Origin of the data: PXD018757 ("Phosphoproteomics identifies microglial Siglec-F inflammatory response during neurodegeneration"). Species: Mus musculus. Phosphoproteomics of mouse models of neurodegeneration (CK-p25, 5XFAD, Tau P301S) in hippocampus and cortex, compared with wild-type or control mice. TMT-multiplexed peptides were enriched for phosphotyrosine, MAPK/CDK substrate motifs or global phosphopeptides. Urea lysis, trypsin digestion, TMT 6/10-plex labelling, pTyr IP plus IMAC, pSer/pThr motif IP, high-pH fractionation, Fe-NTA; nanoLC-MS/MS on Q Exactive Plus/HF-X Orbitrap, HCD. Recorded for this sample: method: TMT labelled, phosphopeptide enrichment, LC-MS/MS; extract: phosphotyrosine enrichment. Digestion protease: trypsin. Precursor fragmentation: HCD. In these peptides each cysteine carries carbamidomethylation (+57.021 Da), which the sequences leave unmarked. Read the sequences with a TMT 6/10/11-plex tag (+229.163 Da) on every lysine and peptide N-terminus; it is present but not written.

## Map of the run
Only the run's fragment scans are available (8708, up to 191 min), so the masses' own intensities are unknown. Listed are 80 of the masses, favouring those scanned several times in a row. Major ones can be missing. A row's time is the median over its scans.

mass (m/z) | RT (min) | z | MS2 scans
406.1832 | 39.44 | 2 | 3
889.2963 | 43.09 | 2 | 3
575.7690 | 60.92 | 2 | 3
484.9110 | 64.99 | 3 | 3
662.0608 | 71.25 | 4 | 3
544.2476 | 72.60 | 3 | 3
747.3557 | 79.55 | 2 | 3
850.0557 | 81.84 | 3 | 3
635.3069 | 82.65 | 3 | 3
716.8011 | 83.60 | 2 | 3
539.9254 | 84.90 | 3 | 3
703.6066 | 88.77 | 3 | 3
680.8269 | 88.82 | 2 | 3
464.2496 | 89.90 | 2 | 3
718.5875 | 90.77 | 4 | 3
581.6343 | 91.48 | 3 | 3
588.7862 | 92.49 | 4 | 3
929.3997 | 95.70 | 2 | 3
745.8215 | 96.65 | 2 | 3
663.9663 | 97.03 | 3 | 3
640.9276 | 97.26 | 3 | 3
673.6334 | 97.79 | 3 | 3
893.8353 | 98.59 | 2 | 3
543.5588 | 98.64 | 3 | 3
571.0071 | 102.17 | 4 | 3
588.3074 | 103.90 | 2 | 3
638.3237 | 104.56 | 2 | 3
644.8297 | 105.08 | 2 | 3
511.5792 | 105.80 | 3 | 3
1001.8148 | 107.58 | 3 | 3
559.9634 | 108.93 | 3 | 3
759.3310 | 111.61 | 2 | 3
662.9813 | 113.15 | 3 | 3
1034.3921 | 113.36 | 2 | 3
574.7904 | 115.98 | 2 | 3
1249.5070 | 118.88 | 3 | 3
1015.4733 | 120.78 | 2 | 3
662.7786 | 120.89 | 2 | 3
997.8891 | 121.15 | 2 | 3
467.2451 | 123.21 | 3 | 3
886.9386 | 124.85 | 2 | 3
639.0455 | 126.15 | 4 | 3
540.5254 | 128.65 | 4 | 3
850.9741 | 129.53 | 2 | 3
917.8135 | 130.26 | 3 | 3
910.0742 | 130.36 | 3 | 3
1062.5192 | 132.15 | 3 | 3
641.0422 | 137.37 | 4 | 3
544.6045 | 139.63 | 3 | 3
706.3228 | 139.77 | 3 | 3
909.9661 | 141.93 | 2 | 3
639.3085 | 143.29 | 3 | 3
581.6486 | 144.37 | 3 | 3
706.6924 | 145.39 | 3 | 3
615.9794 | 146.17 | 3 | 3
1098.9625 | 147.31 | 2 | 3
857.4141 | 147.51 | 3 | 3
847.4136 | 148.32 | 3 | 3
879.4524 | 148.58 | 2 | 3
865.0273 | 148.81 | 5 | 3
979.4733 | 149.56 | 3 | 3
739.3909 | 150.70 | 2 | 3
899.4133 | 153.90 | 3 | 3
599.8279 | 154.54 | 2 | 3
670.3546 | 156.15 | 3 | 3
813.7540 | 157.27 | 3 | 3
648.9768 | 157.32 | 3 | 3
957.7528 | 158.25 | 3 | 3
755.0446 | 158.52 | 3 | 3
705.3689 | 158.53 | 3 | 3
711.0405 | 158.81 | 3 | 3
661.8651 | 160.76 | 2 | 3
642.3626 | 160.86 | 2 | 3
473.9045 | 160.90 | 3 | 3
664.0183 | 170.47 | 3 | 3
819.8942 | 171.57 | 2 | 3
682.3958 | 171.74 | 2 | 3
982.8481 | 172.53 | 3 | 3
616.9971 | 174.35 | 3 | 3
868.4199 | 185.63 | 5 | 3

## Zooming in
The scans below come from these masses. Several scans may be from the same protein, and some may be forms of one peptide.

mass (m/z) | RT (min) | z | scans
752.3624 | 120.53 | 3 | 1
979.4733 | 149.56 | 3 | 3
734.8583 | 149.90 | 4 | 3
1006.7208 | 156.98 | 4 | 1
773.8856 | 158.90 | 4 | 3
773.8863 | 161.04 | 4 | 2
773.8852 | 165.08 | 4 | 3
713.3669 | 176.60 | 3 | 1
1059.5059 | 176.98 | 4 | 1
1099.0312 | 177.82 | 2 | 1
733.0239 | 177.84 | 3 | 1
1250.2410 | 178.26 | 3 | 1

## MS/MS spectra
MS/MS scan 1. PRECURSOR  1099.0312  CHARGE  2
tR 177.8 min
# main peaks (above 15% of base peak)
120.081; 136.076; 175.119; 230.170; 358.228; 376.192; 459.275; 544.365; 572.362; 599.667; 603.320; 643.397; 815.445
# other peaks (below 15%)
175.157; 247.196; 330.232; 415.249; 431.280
What it could be:
1. QTIAGDFEY[+79.9663]FLNLNSR: very high, 99%
Ion assignments: imm. F at 120.081; imm. Y at 136.076; y1 at 175.119; tag ion at 230.170; a1 at 330.232; b1 at 358.228; y3 at 376.192; a2 at 431.280; b2 at 459.275; a3 at 544.365; b3 at 572.362; y5 at 603.320; b4 at 643.397; b6 at 815.445

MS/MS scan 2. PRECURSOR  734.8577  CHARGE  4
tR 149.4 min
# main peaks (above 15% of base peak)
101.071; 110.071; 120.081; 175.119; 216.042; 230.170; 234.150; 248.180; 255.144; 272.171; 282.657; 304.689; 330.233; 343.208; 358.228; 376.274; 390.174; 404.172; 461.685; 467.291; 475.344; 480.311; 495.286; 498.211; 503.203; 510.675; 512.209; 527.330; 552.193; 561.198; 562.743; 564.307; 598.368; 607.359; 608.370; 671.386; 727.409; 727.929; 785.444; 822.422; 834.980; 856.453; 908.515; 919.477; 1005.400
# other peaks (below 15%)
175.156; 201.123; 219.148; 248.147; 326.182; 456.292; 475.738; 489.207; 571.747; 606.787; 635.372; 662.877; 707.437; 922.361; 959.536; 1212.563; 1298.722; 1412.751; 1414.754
What it could be:
1. QHS[+79.9663]Y[+79.9663]DTFVDLQKEEAALAPR: very high, 99%
Ion assignments: imm. Q at 101.071; imm. H at 110.071; imm. F at 120.081; y1 at 175.119; imm. Y(ph) at 216.042; tag ion at 230.170; b2^2 at 248.147; y2-NH3 at 255.144; y2 at 272.171; b3-H3PO4^2 at 282.657; y3-NH3 at 326.182; a1 at 330.233; y3 at 343.208; b1 at 358.228; b4-H3PO4^2 at 404.172; y4 at 456.292; b5-H3PO4^2 at 461.685; a2 at 467.291; b2 at 495.286; b5^2 at 510.675; b6-H3PO4^2 at 512.209; y5 at 527.330; b6-H2O^2 at 552.193; b6^2 at 561.198; b3-H3PO4 at 564.307; y6 at 598.368; y9^2 at 607.359; y10-NH3^2 at 662.877; y10^2 at 671.386; y7 at 727.409; y11^2 at 727.929; y12^2 at 785.444; y13^2 at 834.980; y8 at 856.453; y14^2 at 908.515; b5-H3PO4 at 922.361; y18-H2O^2 at 1212.563

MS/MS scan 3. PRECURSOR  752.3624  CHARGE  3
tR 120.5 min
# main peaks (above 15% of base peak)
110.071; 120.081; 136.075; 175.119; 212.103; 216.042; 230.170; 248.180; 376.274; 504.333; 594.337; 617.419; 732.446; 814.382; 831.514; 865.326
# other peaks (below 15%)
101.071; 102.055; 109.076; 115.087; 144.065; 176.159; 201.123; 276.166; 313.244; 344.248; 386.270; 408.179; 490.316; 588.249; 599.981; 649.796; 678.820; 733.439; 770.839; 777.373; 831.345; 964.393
What it could be:
1. RQHS[+79.9663]Y[+79.9663]DTFVDLQK: low, 60%
2. RQHSY[+79.9663]DT[+79.9663]FVDLQK: very low, 35%
Localization is not certain.
Ion assignments (best match): imm. Q at 101.071; imm. H at 110.071; imm. F at 120.081; imm. Y at 136.075; imm. Y(ph) at 216.042; tag ion at 230.170; y1 at 376.274; b1 at 386.270; y2 at 504.333; y3 at 617.419; y4 at 732.446; b10-H3PO4^2 at 770.839; y5 at 831.514

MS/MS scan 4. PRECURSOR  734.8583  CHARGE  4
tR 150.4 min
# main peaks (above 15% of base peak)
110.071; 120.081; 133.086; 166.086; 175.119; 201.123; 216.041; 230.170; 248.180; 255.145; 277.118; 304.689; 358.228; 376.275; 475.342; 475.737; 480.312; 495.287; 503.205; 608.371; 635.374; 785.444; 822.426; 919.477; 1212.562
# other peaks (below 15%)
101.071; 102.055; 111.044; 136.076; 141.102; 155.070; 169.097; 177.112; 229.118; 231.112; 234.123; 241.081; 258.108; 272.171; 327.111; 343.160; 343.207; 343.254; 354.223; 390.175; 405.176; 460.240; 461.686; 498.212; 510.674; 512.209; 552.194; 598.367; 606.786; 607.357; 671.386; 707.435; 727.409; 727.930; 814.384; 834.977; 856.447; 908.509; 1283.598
The same precursor as scan 2. The peaks in common include that scan's y7, y8, y9^2, y10^2, y11^2, y12^2, y13^2 and y14^2.
What it could be:
1. QHS[+79.9663]Y[+79.9663]DTFVDLQKEEAALAPR: very high, 98%
Ion assignments: imm. Q at 101.071; imm. E at 102.055; imm. H at 110.071; imm. F at 120.081; imm. Y at 136.076; y1 at 175.119; imm. Y(ph) at 216.041; tag ion at 230.170; y2-NH3 at 255.145; y2 at 272.171; y3 at 343.207; b1 at 358.228; b5-H3PO4^2 at 461.686; b2 at 495.287; b5^2 at 510.674; b6-H3PO4^2 at 512.209; b6-H2O^2 at 552.194; y6 at 598.367; y9^2 at 607.357; y10^2 at 671.386; y7 at 727.409; y11^2 at 727.930; y12^2 at 785.444; y13^2 at 834.977; y8 at 856.447; y14^2 at 908.509; y18-H2O^2 at 1212.562

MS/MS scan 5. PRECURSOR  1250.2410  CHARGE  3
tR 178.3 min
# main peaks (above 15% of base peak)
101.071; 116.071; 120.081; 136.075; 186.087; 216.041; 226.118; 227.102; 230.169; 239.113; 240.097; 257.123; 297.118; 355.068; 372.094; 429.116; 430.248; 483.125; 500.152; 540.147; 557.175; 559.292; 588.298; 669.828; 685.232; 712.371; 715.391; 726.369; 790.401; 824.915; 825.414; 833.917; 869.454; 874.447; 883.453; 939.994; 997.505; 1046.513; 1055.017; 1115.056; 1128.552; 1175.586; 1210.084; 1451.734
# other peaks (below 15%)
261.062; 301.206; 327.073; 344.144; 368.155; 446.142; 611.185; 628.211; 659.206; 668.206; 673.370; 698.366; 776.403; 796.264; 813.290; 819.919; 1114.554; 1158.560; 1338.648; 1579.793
What it could be:
1. AEERPTFDYLQSVLDDFYTATEGQY[+79.9663]QQQP: high, 85%
2. AEERPTFDYLQSVLDDFY[+79.9663]TATEGQYQQQP: very low, 10%
Localization is not certain.
Ion assignments (best match): imm. Q at 101.071; y1 at 116.071; imm. F at 120.081; imm. Y at 136.075; internal GQ at 186.087; imm. Y(ph) at 216.041; y2-H2O at 226.118; y2-NH3 at 227.102; tag ion at 230.169; internal QQ at 257.123; b1 at 301.206; internal LDD at 344.144; internal QY[+79.9663] at 372.094; internal GQY[+79.9663] at 429.116; b2 at 430.248; internal QY[+79.9663]Q at 500.152; internal GQY[+79.9663]Q at 557.175; b3 at 559.292; b8^2 at 588.298; internal QY[+79.9663]QQ at 628.211; b9^2 at 669.828; b4-NH3 at 698.366; b4 at 715.391; b10^2 at 726.369; b11^2 at 790.401; b12-H2O^2 at 824.915; b12-H2O^2 isotope at 825.414; b12^2 at 833.917; b13-H2O^2 at 874.447; b13^2 at 883.453; b14^2 at 939.994; b15^2 at 997.505; b16-NH3^2 at 1046.513; b16^2 at 1055.017; b17^2 at 1128.552; b8-NH3 at 1158.560; b8 at 1175.586; b18^2 at 1210.084; b9 at 1338.648; b10 at 1451.734; b11 at 1579.793

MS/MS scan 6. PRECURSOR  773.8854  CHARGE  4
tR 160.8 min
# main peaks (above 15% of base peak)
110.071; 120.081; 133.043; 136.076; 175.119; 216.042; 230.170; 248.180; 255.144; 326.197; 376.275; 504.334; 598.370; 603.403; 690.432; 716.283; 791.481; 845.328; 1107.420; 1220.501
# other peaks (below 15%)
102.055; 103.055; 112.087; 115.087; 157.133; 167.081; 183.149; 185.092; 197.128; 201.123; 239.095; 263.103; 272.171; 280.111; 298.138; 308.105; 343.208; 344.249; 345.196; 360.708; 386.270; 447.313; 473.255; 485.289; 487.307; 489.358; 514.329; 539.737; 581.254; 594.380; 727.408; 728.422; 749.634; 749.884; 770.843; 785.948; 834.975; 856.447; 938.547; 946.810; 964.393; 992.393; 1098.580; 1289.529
Relative to scan 4, the neutral mass is about 156.11 Da heavier. The peaks in common include scan 4's y1, y2, y3, y6, y7, y8 and y13^2. Moved by the same mass: scan 4's b1 to 514.329 (b2 here).
What it could be:
1. RQHS[+79.9663]Y[+79.9663]DTFVDLQKEEAALAPR: very high, 98%
Ion assignments: imm. E at 102.055; imm. H at 110.071; imm. R-NH3 at 112.087; imm. F at 120.081; imm. Y at 136.076; y1 at 175.119; imm. Y(ph) at 216.042; tag ion at 230.170; y2-NH3 at 255.144; y2 at 272.171; b3^2 at 326.197; y3 at 343.208; b4-H3PO4^2 at 360.708; b1 at 386.270; b2 at 514.329; b6-H3PO4^2 at 539.737; y6 at 598.370; y7 at 727.408; b10-H3PO4^2 at 770.843; y13^2 at 834.975; y8 at 856.447

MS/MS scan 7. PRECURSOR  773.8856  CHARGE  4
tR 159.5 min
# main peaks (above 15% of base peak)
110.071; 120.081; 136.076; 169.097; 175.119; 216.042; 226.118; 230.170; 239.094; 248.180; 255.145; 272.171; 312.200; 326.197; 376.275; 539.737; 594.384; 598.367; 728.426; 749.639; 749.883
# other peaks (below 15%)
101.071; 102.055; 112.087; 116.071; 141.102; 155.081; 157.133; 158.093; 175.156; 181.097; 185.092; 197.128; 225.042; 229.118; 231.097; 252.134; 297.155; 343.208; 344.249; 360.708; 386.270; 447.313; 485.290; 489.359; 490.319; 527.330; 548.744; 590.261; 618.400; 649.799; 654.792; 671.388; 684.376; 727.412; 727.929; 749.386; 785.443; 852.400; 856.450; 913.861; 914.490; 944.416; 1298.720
Same precursor as scan 6. Shared peaks include scan 6's b1, b3^2, y1, y2, y3, y6, y7 and y8.
What it could be:
1. RQHS[+79.9663]Y[+79.9663]DTFVDLQKEEAALAPR: high, 95%
Ion assignments: imm. Q at 101.071; imm. E at 102.055; imm. H at 110.071; imm. R-NH3 at 112.087; imm. F at 120.081; imm. Y at 136.076; y1-NH3 at 158.093; y1 at 175.119; imm. Y(ph) at 216.042; tag ion at 230.170; y2-NH3 at 255.145; y2 at 272.171; b3^2 at 326.197; y3 at 343.208; b4-H3PO4^2 at 360.708; b1 at 386.270; y5 at 527.330; b6-H3PO4^2 at 539.737; b7-H3PO4^2 at 590.261; y6 at 598.367; y10^2 at 671.388; y7 at 727.412; y11^2 at 727.929; parent-H3PO4^4 at 749.386; parent-H3PO4^4 isotope at 749.639; parent-H3PO4^4 2nd isotope at 749.883; y12^2 at 785.443; y8 at 856.450

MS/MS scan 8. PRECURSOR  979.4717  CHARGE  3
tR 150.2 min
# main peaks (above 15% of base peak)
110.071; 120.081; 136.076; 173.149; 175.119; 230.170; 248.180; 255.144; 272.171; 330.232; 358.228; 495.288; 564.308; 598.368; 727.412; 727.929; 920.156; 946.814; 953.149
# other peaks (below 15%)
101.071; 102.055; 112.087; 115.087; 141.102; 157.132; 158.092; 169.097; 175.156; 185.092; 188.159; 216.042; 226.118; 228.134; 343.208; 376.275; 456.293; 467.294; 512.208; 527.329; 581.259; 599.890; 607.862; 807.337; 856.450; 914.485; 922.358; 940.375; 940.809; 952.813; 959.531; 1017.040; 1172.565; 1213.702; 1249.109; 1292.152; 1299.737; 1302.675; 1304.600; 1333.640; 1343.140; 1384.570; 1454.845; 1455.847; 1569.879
The same neutral mass as scan 2, at another charge. A modification may sit on another residue here, which would move the fragments between the two sites. The peaks in common include that scan's y2, y3, y4, y5, y6, y7, y8 and y11^2.
What it could be:
1. QHSY[+79.9663]DT[+79.9663]FVDLQKEEAALAPR: low, 60%
2. QHS[+79.9663]Y[+79.9663]DTFVDLQKEEAALAPR: very low, 25%
3. QHS[+79.9663]YDT[+79.9663]FVDLQKEEAALAPR: very low, 10%
Localization is not certain.
Ion assignments (best match): imm. Q at 101.071; imm. E at 102.055; imm. H at 110.071; imm. R-NH3 at 112.087; imm. F at 120.081; imm. Y at 136.076; internal AP-CO at 141.102; y1-NH3 at 158.092; internal AP at 169.097; y1 at 175.119; imm. Y(ph) at 216.042; tag ion at 230.170; y2-NH3 at 255.144; y2 at 272.171; a1 at 330.232; y3 at 343.208; b1 at 358.228; y4 at 456.293; a2 at 467.294; b2 at 495.288; b6-H3PO4^2 at 512.208; y5 at 527.329; b3-H2O at 564.308; y6 at 598.368; y7 at 727.412; y11^2 at 727.929; b4-H2O at 807.337; y8 at 856.450; b5-H2O at 922.358; b5 at 940.375; parent-H3PO4^3 at 946.814; y18-H3PO4^2 at 1172.565; y9 at 1213.702; b9-H3PO4 at 1384.570; y11 at 1454.845; y11 isotope at 1455.847; y12 at 1569.879

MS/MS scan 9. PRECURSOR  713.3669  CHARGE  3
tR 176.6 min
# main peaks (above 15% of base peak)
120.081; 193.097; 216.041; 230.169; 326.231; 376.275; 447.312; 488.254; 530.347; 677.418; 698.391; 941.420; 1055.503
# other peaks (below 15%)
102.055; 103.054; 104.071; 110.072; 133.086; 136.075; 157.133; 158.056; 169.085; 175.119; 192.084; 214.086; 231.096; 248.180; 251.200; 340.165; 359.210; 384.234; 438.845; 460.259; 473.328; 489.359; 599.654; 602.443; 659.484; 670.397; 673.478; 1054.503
What it could be:
1. EEPIY[+79.9663]IITEFM[+15.9949]AK: very high, 99%
Ion assignments: imm. E at 102.055; imm. F at 120.081; imm. Y at 136.075; imm. Y(ph) at 216.041; tag ion at 230.169; internal TE at 231.096; b1 at 359.210; y1 at 376.275; y2 at 447.312; a2 at 460.259; b2 at 488.254; y3-CH4SO at 530.347; a4 at 670.397; y4-CH4SO at 677.418; b4 at 698.391; b5 at 941.420; b6 at 1054.503

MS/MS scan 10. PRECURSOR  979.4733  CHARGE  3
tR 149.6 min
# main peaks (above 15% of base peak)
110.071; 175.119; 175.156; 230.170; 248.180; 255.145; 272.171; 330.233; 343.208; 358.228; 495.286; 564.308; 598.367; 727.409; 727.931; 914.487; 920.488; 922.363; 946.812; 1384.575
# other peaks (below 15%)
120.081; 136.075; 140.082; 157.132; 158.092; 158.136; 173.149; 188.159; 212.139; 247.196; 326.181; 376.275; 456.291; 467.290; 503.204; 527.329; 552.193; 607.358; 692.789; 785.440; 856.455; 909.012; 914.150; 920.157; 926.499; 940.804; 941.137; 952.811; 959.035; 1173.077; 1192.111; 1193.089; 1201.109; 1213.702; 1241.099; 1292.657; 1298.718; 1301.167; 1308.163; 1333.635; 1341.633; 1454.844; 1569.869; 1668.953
Same neutral mass as scan 2, in a different charge state and at about the same time. Shared peaks include scan 2's y4, y5, y6, y7, y8, y9^2, y11^2 and y12^2.
What it could be:
1. QHS[+79.9663]Y[+79.9663]DTFVDLQKEEAALAPR: very high, 98%
Ion assignments: imm. H at 110.071; imm. F at 120.081; imm. Y at 136.075; y1-NH3 at 158.092; y1 at 175.119; tag ion at 230.170; y2-NH3 at 255.145; y2 at 272.171; y3-NH3 at 326.181; a1 at 330.233; y3 at 343.208; b1 at 358.228; y4 at 456.291; a2 at 467.290; b2 at 495.286; y5 at 527.329; b6-H2O^2 at 552.193; b3-H3PO4 at 564.308; y6 at 598.367; y9^2 at 607.358; b9-H3PO4^2 at 692.789; y7 at 727.409; y11^2 at 727.931; y12^2 at 785.440; y8 at 856.455; b5-H3PO4 at 922.363; parent-H3PO4^3 at 946.812; y15^2 at 959.035; y9 at 1213.702; y19-H3PO4^2 at 1241.099; b9-H3PO4 at 1384.575; y11 at 1454.844; y12 at 1569.869; y13 at 1668.953

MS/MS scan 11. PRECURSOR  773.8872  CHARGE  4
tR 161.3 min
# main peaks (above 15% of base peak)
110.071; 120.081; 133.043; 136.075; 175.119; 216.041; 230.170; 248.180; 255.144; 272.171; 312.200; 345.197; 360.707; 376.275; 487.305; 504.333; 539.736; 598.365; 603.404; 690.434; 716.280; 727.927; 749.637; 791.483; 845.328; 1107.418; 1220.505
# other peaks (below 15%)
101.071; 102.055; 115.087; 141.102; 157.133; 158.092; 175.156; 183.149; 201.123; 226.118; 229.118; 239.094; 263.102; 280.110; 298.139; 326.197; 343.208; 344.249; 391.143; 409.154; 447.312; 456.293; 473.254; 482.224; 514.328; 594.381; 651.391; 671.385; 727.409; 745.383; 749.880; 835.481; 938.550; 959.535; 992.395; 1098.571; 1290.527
The same precursor as scan 7, but 2 min later. Recurring here: that scan's b3^2, y1, y2, y3, y6, y7, y10^2 and y11^2.
What it could be:
1. RQHS[+79.9663]Y[+79.9663]DTFVDLQKEEAALAPR: very high, 99%
Ion assignments: imm. Q at 101.071; imm. E at 102.055; imm. H at 110.071; imm. F at 120.081; imm. Y at 136.075; y1-NH3 at 158.092; y1 at 175.119; imm. Y(ph) at 216.041; tag ion at 230.170; y2-NH3 at 255.144; y2 at 272.171; b3^2 at 326.197; y3 at 343.208; b4-H3PO4^2 at 360.707; y4 at 456.293; b5-H3PO4^2 at 482.224; b2 at 514.328; b6-H3PO4^2 at 539.736; y6 at 598.365; b3 at 651.391; y10^2 at 671.385; y7 at 727.409; y11^2 at 727.927

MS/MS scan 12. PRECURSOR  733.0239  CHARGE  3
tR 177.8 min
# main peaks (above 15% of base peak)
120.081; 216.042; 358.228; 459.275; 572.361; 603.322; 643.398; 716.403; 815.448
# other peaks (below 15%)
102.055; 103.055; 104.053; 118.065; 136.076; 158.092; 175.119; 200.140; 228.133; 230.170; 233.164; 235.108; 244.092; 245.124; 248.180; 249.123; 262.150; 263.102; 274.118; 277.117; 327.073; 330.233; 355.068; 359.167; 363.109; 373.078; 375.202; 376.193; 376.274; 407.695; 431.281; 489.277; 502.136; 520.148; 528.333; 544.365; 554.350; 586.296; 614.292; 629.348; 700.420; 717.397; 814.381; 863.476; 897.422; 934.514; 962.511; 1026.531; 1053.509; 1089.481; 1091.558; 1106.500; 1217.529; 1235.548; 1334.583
Same neutral mass as scan 1, at another charge and at about the same time. Recurring here: that scan's b1, b2, b3, b4, b6, y1, y3 and y5.
What it could be:
1. QTIAGDFEY[+79.9663]FLNLNSR: very high, 99%
Ion assignments: imm. E at 102.055; imm. F at 120.081; imm. Y at 136.076; y1-NH3 at 158.092; y1 at 175.119; internal LN-CO at 200.140; imm. Y(ph) at 216.042; internal LN at 228.133; tag ion at 230.170; internal DF-CO at 235.108; internal AGD at 244.092; y2-NH3 at 245.124; internal FE-CO at 249.123; y2 at 262.150; internal DF at 263.102; internal FE at 277.117; a1 at 330.233; internal EY[+79.9663]-H2O at 355.068; b1 at 358.228; y3-NH3 at 359.167; internal EY[+79.9663] at 373.078; internal FLN at 375.202; y3 at 376.193; a2 at 431.281; b2 at 459.275; y4 at 489.277; internal FEY[+79.9663]-H2O at 502.136; internal FEY[+79.9663] at 520.148; a3 at 544.365; b3-H2O at 554.350; b3 at 572.361; y5-NH3 at 586.296; y5 at 603.322; b4 at 643.398; b5 at 700.420; y6 at 716.403; b6 at 815.448; y7 at 863.476; a7 at 934.514; b7 at 962.511; y8-NH3 at 1089.481; b8 at 1091.558; y8 at 1106.500; y9-H2O at 1217.529; y9 at 1235.548; b9 at 1334.583

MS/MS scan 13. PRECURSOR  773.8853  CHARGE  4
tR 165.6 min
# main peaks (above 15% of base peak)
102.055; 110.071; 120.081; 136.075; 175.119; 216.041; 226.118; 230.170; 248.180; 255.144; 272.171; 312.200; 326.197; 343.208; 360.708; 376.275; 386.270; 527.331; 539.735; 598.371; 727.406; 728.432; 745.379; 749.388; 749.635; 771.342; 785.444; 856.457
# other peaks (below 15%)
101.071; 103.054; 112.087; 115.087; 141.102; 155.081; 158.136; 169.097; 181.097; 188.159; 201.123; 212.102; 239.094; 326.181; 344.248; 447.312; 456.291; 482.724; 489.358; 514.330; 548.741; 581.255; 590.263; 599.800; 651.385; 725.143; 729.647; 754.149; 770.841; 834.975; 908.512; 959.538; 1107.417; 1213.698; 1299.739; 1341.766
Same precursor as scan 6, but 5 min later. Shared peaks include that scan's b3^2, y1, y2, y3, y6, y7, y8 and y13^2.
What it could be:
1. RQHS[+79.9663]Y[+79.9663]DTFVDLQKEEAALAPR: high, 85%
2. RQHS[+79.9663]YDT[+79.9663]FVDLQKEEAALAPR: very low, 10%
Localization is not certain.
Ion assignments (best match): imm. Q at 101.071; imm. E at 102.055; imm. H at 110.071; imm. R-NH3 at 112.087; imm. F at 120.081; imm. Y at 136.075; internal AP-CO at 141.102; internal AP at 169.097; y1 at 175.119; imm. Y(ph) at 216.041; tag ion at 230.170; y2-NH3 at 255.144; y2 at 272.171; y3-NH3 at 326.181; b3^2 at 326.197; y3 at 343.208; b4-H3PO4^2 at 360.708; b1 at 386.270; y4 at 456.291; b2 at 514.330; y5 at 527.331; b6-H3PO4^2 at 539.735; b7-H3PO4^2 at 590.263; y6 at 598.371; b3 at 651.385; y7 at 727.406; parent-H3PO4^4 at 749.388; parent-H3PO4^4 isotope at 749.635; b10-H3PO4^2 at 770.841; b10-H3PO4^2 isotope at 771.342; y12^2 at 785.444; y13^2 at 834.975; y8 at 856.457; y14^2 at 908.512; y9 at 1213.698; y10 at 1341.766

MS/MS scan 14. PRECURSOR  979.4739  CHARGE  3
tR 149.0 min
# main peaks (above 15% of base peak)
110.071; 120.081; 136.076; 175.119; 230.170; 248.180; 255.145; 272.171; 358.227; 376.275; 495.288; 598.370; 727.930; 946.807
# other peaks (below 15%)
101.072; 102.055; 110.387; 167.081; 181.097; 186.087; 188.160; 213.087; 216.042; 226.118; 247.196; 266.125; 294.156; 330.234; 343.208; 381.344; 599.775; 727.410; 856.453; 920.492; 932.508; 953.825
Same precursor as scan 10. Shared peaks include scan 10's b2, y1, y2, y3, y6, y7, y8 and y11^2.
What it could be:
1. QHS[+79.9663]Y[+79.9663]DTFVDLQKEEAALAPR: low, 50%
2. QHSY[+79.9663]DT[+79.9663]FVDLQKEEAALAPR: very low, 35%
3. QHS[+79.9663]YDT[+79.9663]FVDLQKEEAALAPR: very low, 5%
Localization is not certain.
Ion assignments (best match): imm. Q at 101.072; imm. E at 102.055; imm. H at 110.071; imm. F at 120.081; imm. Y at 136.076; y1 at 175.119; imm. Y(ph) at 216.042; tag ion at 230.170; y2-NH3 at 255.145; y2 at 272.171; a1 at 330.234; y3 at 343.208; b1 at 358.227; b2 at 495.288; y6 at 598.370; y7 at 727.410; y11^2 at 727.930; y8 at 856.453; parent-H3PO4^3 at 946.807

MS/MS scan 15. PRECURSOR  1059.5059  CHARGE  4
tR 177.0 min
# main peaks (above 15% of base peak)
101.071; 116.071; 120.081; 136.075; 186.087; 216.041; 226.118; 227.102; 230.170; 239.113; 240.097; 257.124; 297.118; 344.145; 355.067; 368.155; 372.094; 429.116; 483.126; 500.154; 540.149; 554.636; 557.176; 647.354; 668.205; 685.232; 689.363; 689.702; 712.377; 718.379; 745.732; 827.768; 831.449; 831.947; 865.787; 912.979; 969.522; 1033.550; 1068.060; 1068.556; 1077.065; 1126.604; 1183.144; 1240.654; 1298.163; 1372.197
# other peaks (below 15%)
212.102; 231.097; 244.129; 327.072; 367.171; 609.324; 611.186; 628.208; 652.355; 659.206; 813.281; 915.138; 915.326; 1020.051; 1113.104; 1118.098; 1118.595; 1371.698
What it could be:
1. EKAEERPTFDYLQSVLDDFYTATEGQY[+79.9663]QQQP: low, 45%
2. EKAEERPTFDYLQSVLDDFY[+79.9663]TATEGQYQQQP: low, 40%
Localization is not certain.
Ion assignments (best match): imm. Q at 101.071; y1 at 116.071; imm. F at 120.081; imm. Y at 136.075; internal GQ at 186.087; imm. Y(ph) at 216.041; y2-H2O at 226.118; y2-NH3 at 227.102; tag ion at 230.170; internal TE at 231.097; y2 at 244.129; internal QQ at 257.124; internal LDD at 344.145; internal QY[+79.9663] at 372.094; internal GQY[+79.9663] at 429.116; internal QY[+79.9663]Q at 500.154; b10^3 at 554.636; internal GQY[+79.9663]Q at 557.176; internal QY[+79.9663]QQ at 628.208; b13^3 at 689.363; b13^3 isotope at 689.702; b14^3 at 718.379; b10^2 at 831.449; b10^2 isotope at 831.947; b18^3 at 865.787; b11^2 at 912.979; b12^2 at 969.522; b13^2 at 1033.550; b14-H2O^2 at 1068.060; b14-NH3^2 at 1068.556; b14^2 at 1077.065; b15-NH3^2 at 1118.098; b15-NH3^2 isotope at 1118.595; b15^2 at 1126.604; b16^2 at 1183.144; b17^2 at 1240.654; b18^2 at 1298.163; b19^2 at 1371.698; b19^2 isotope at 1372.197

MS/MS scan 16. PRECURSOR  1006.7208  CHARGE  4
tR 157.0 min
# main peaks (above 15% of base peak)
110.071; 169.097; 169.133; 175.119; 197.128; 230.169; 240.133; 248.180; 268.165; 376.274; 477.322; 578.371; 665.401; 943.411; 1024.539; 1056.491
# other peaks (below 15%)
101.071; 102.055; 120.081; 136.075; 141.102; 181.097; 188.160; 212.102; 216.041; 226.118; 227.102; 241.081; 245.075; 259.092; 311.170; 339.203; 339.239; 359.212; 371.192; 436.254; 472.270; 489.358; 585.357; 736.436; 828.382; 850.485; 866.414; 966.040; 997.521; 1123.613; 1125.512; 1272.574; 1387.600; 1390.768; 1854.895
What it could be:
1. AGNLY[+79.9663]DISEDNS[+79.9663]LQELDQPAAPVAVSSNASTTK: high, 90%
Ion assignments: imm. Q at 101.071; imm. E at 102.055; imm. Y at 136.075; internal PA-CO at 141.102; internal PA at 169.097; internal PV-CO at 169.133; internal PV at 197.128; imm. Y(ph) at 216.041; internal QP at 226.118; tag ion at 230.169; internal PAA at 240.133; internal ED at 245.075; internal APV at 268.165; internal AAPV at 339.203; internal LQE at 371.192; y1 at 376.274; internal PAAPV at 436.254; b3 at 472.270; y2 at 477.322; y3 at 578.371; b4 at 585.357; y4 at 665.401; y5 at 736.436; b5 at 828.382; y6 at 850.485; b6 at 943.411; y8 at 1024.539; b7 at 1056.491; y9 at 1123.613; b8-H2O at 1125.512; b9 at 1272.574; b10 at 1387.600; y12 at 1390.768

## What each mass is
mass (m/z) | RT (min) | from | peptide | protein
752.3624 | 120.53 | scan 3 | RQHS[+79.9663]Y[+79.9663]DTFVDLQK (site uncertain) | Grin2b
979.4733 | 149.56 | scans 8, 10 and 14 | QHS[+79.9663]Y[+79.9663]DTFVDLQKEEAALAPR | Grin2b
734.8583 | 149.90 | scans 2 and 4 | QHS[+79.9663]Y[+79.9663]DTFVDLQKEEAALAPR | Grin2b
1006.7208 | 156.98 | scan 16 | AGNLY[+79.9663]DISEDNS[+79.9663]LQELDQPAAPVAVSSNASTTK | Grin2b
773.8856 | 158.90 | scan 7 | RQHS[+79.9663]Y[+79.9663]DTFVDLQKEEAALAPR | Grin2b
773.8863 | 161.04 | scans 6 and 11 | RQHS[+79.9663]Y[+79.9663]DTFVDLQKEEAALAPR | Grin2b
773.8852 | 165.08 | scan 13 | RQHS[+79.9663]Y[+79.9663]DTFVDLQKEEAALAPR (site uncertain) | Grin2b
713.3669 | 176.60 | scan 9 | EEPIY[+79.9663]IITEFM[+15.9949]AK | Lyn
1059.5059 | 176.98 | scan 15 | EKAEERPTFDYLQSVLDDFYTATEGQY[+79.9663]QQQP (site uncertain) | Lyn
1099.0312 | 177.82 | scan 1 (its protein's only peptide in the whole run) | QTIAGDFEY[+79.9663]FLNLNSR | Cul3 (rests on one peptide)
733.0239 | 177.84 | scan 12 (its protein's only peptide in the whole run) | QTIAGDFEY[+79.9663]FLNLNSR | Cul3 (rests on one peptide)
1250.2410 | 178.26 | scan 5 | AEERPTFDYLQSVLDDFYTATEGQY[+79.9663]QQQP (site uncertain) | Lyn

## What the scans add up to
- Scans 2, 3, 4, 6, 7, 8, 10, 11, 13, 14 and 16: 4 peptides of Glutamate receptor ionotropic, NMDA 2B (Grin2b, Q01097). These scans cover residues 1248-1280 and 1300-1320 of its 1482 residues.
- Scans 5, 9 and 15: 3 peptides of Tyrosine-protein kinase Lyn (Lyn, P25911). These scans cover residues 312-324 and 482-512 of its 512 residues.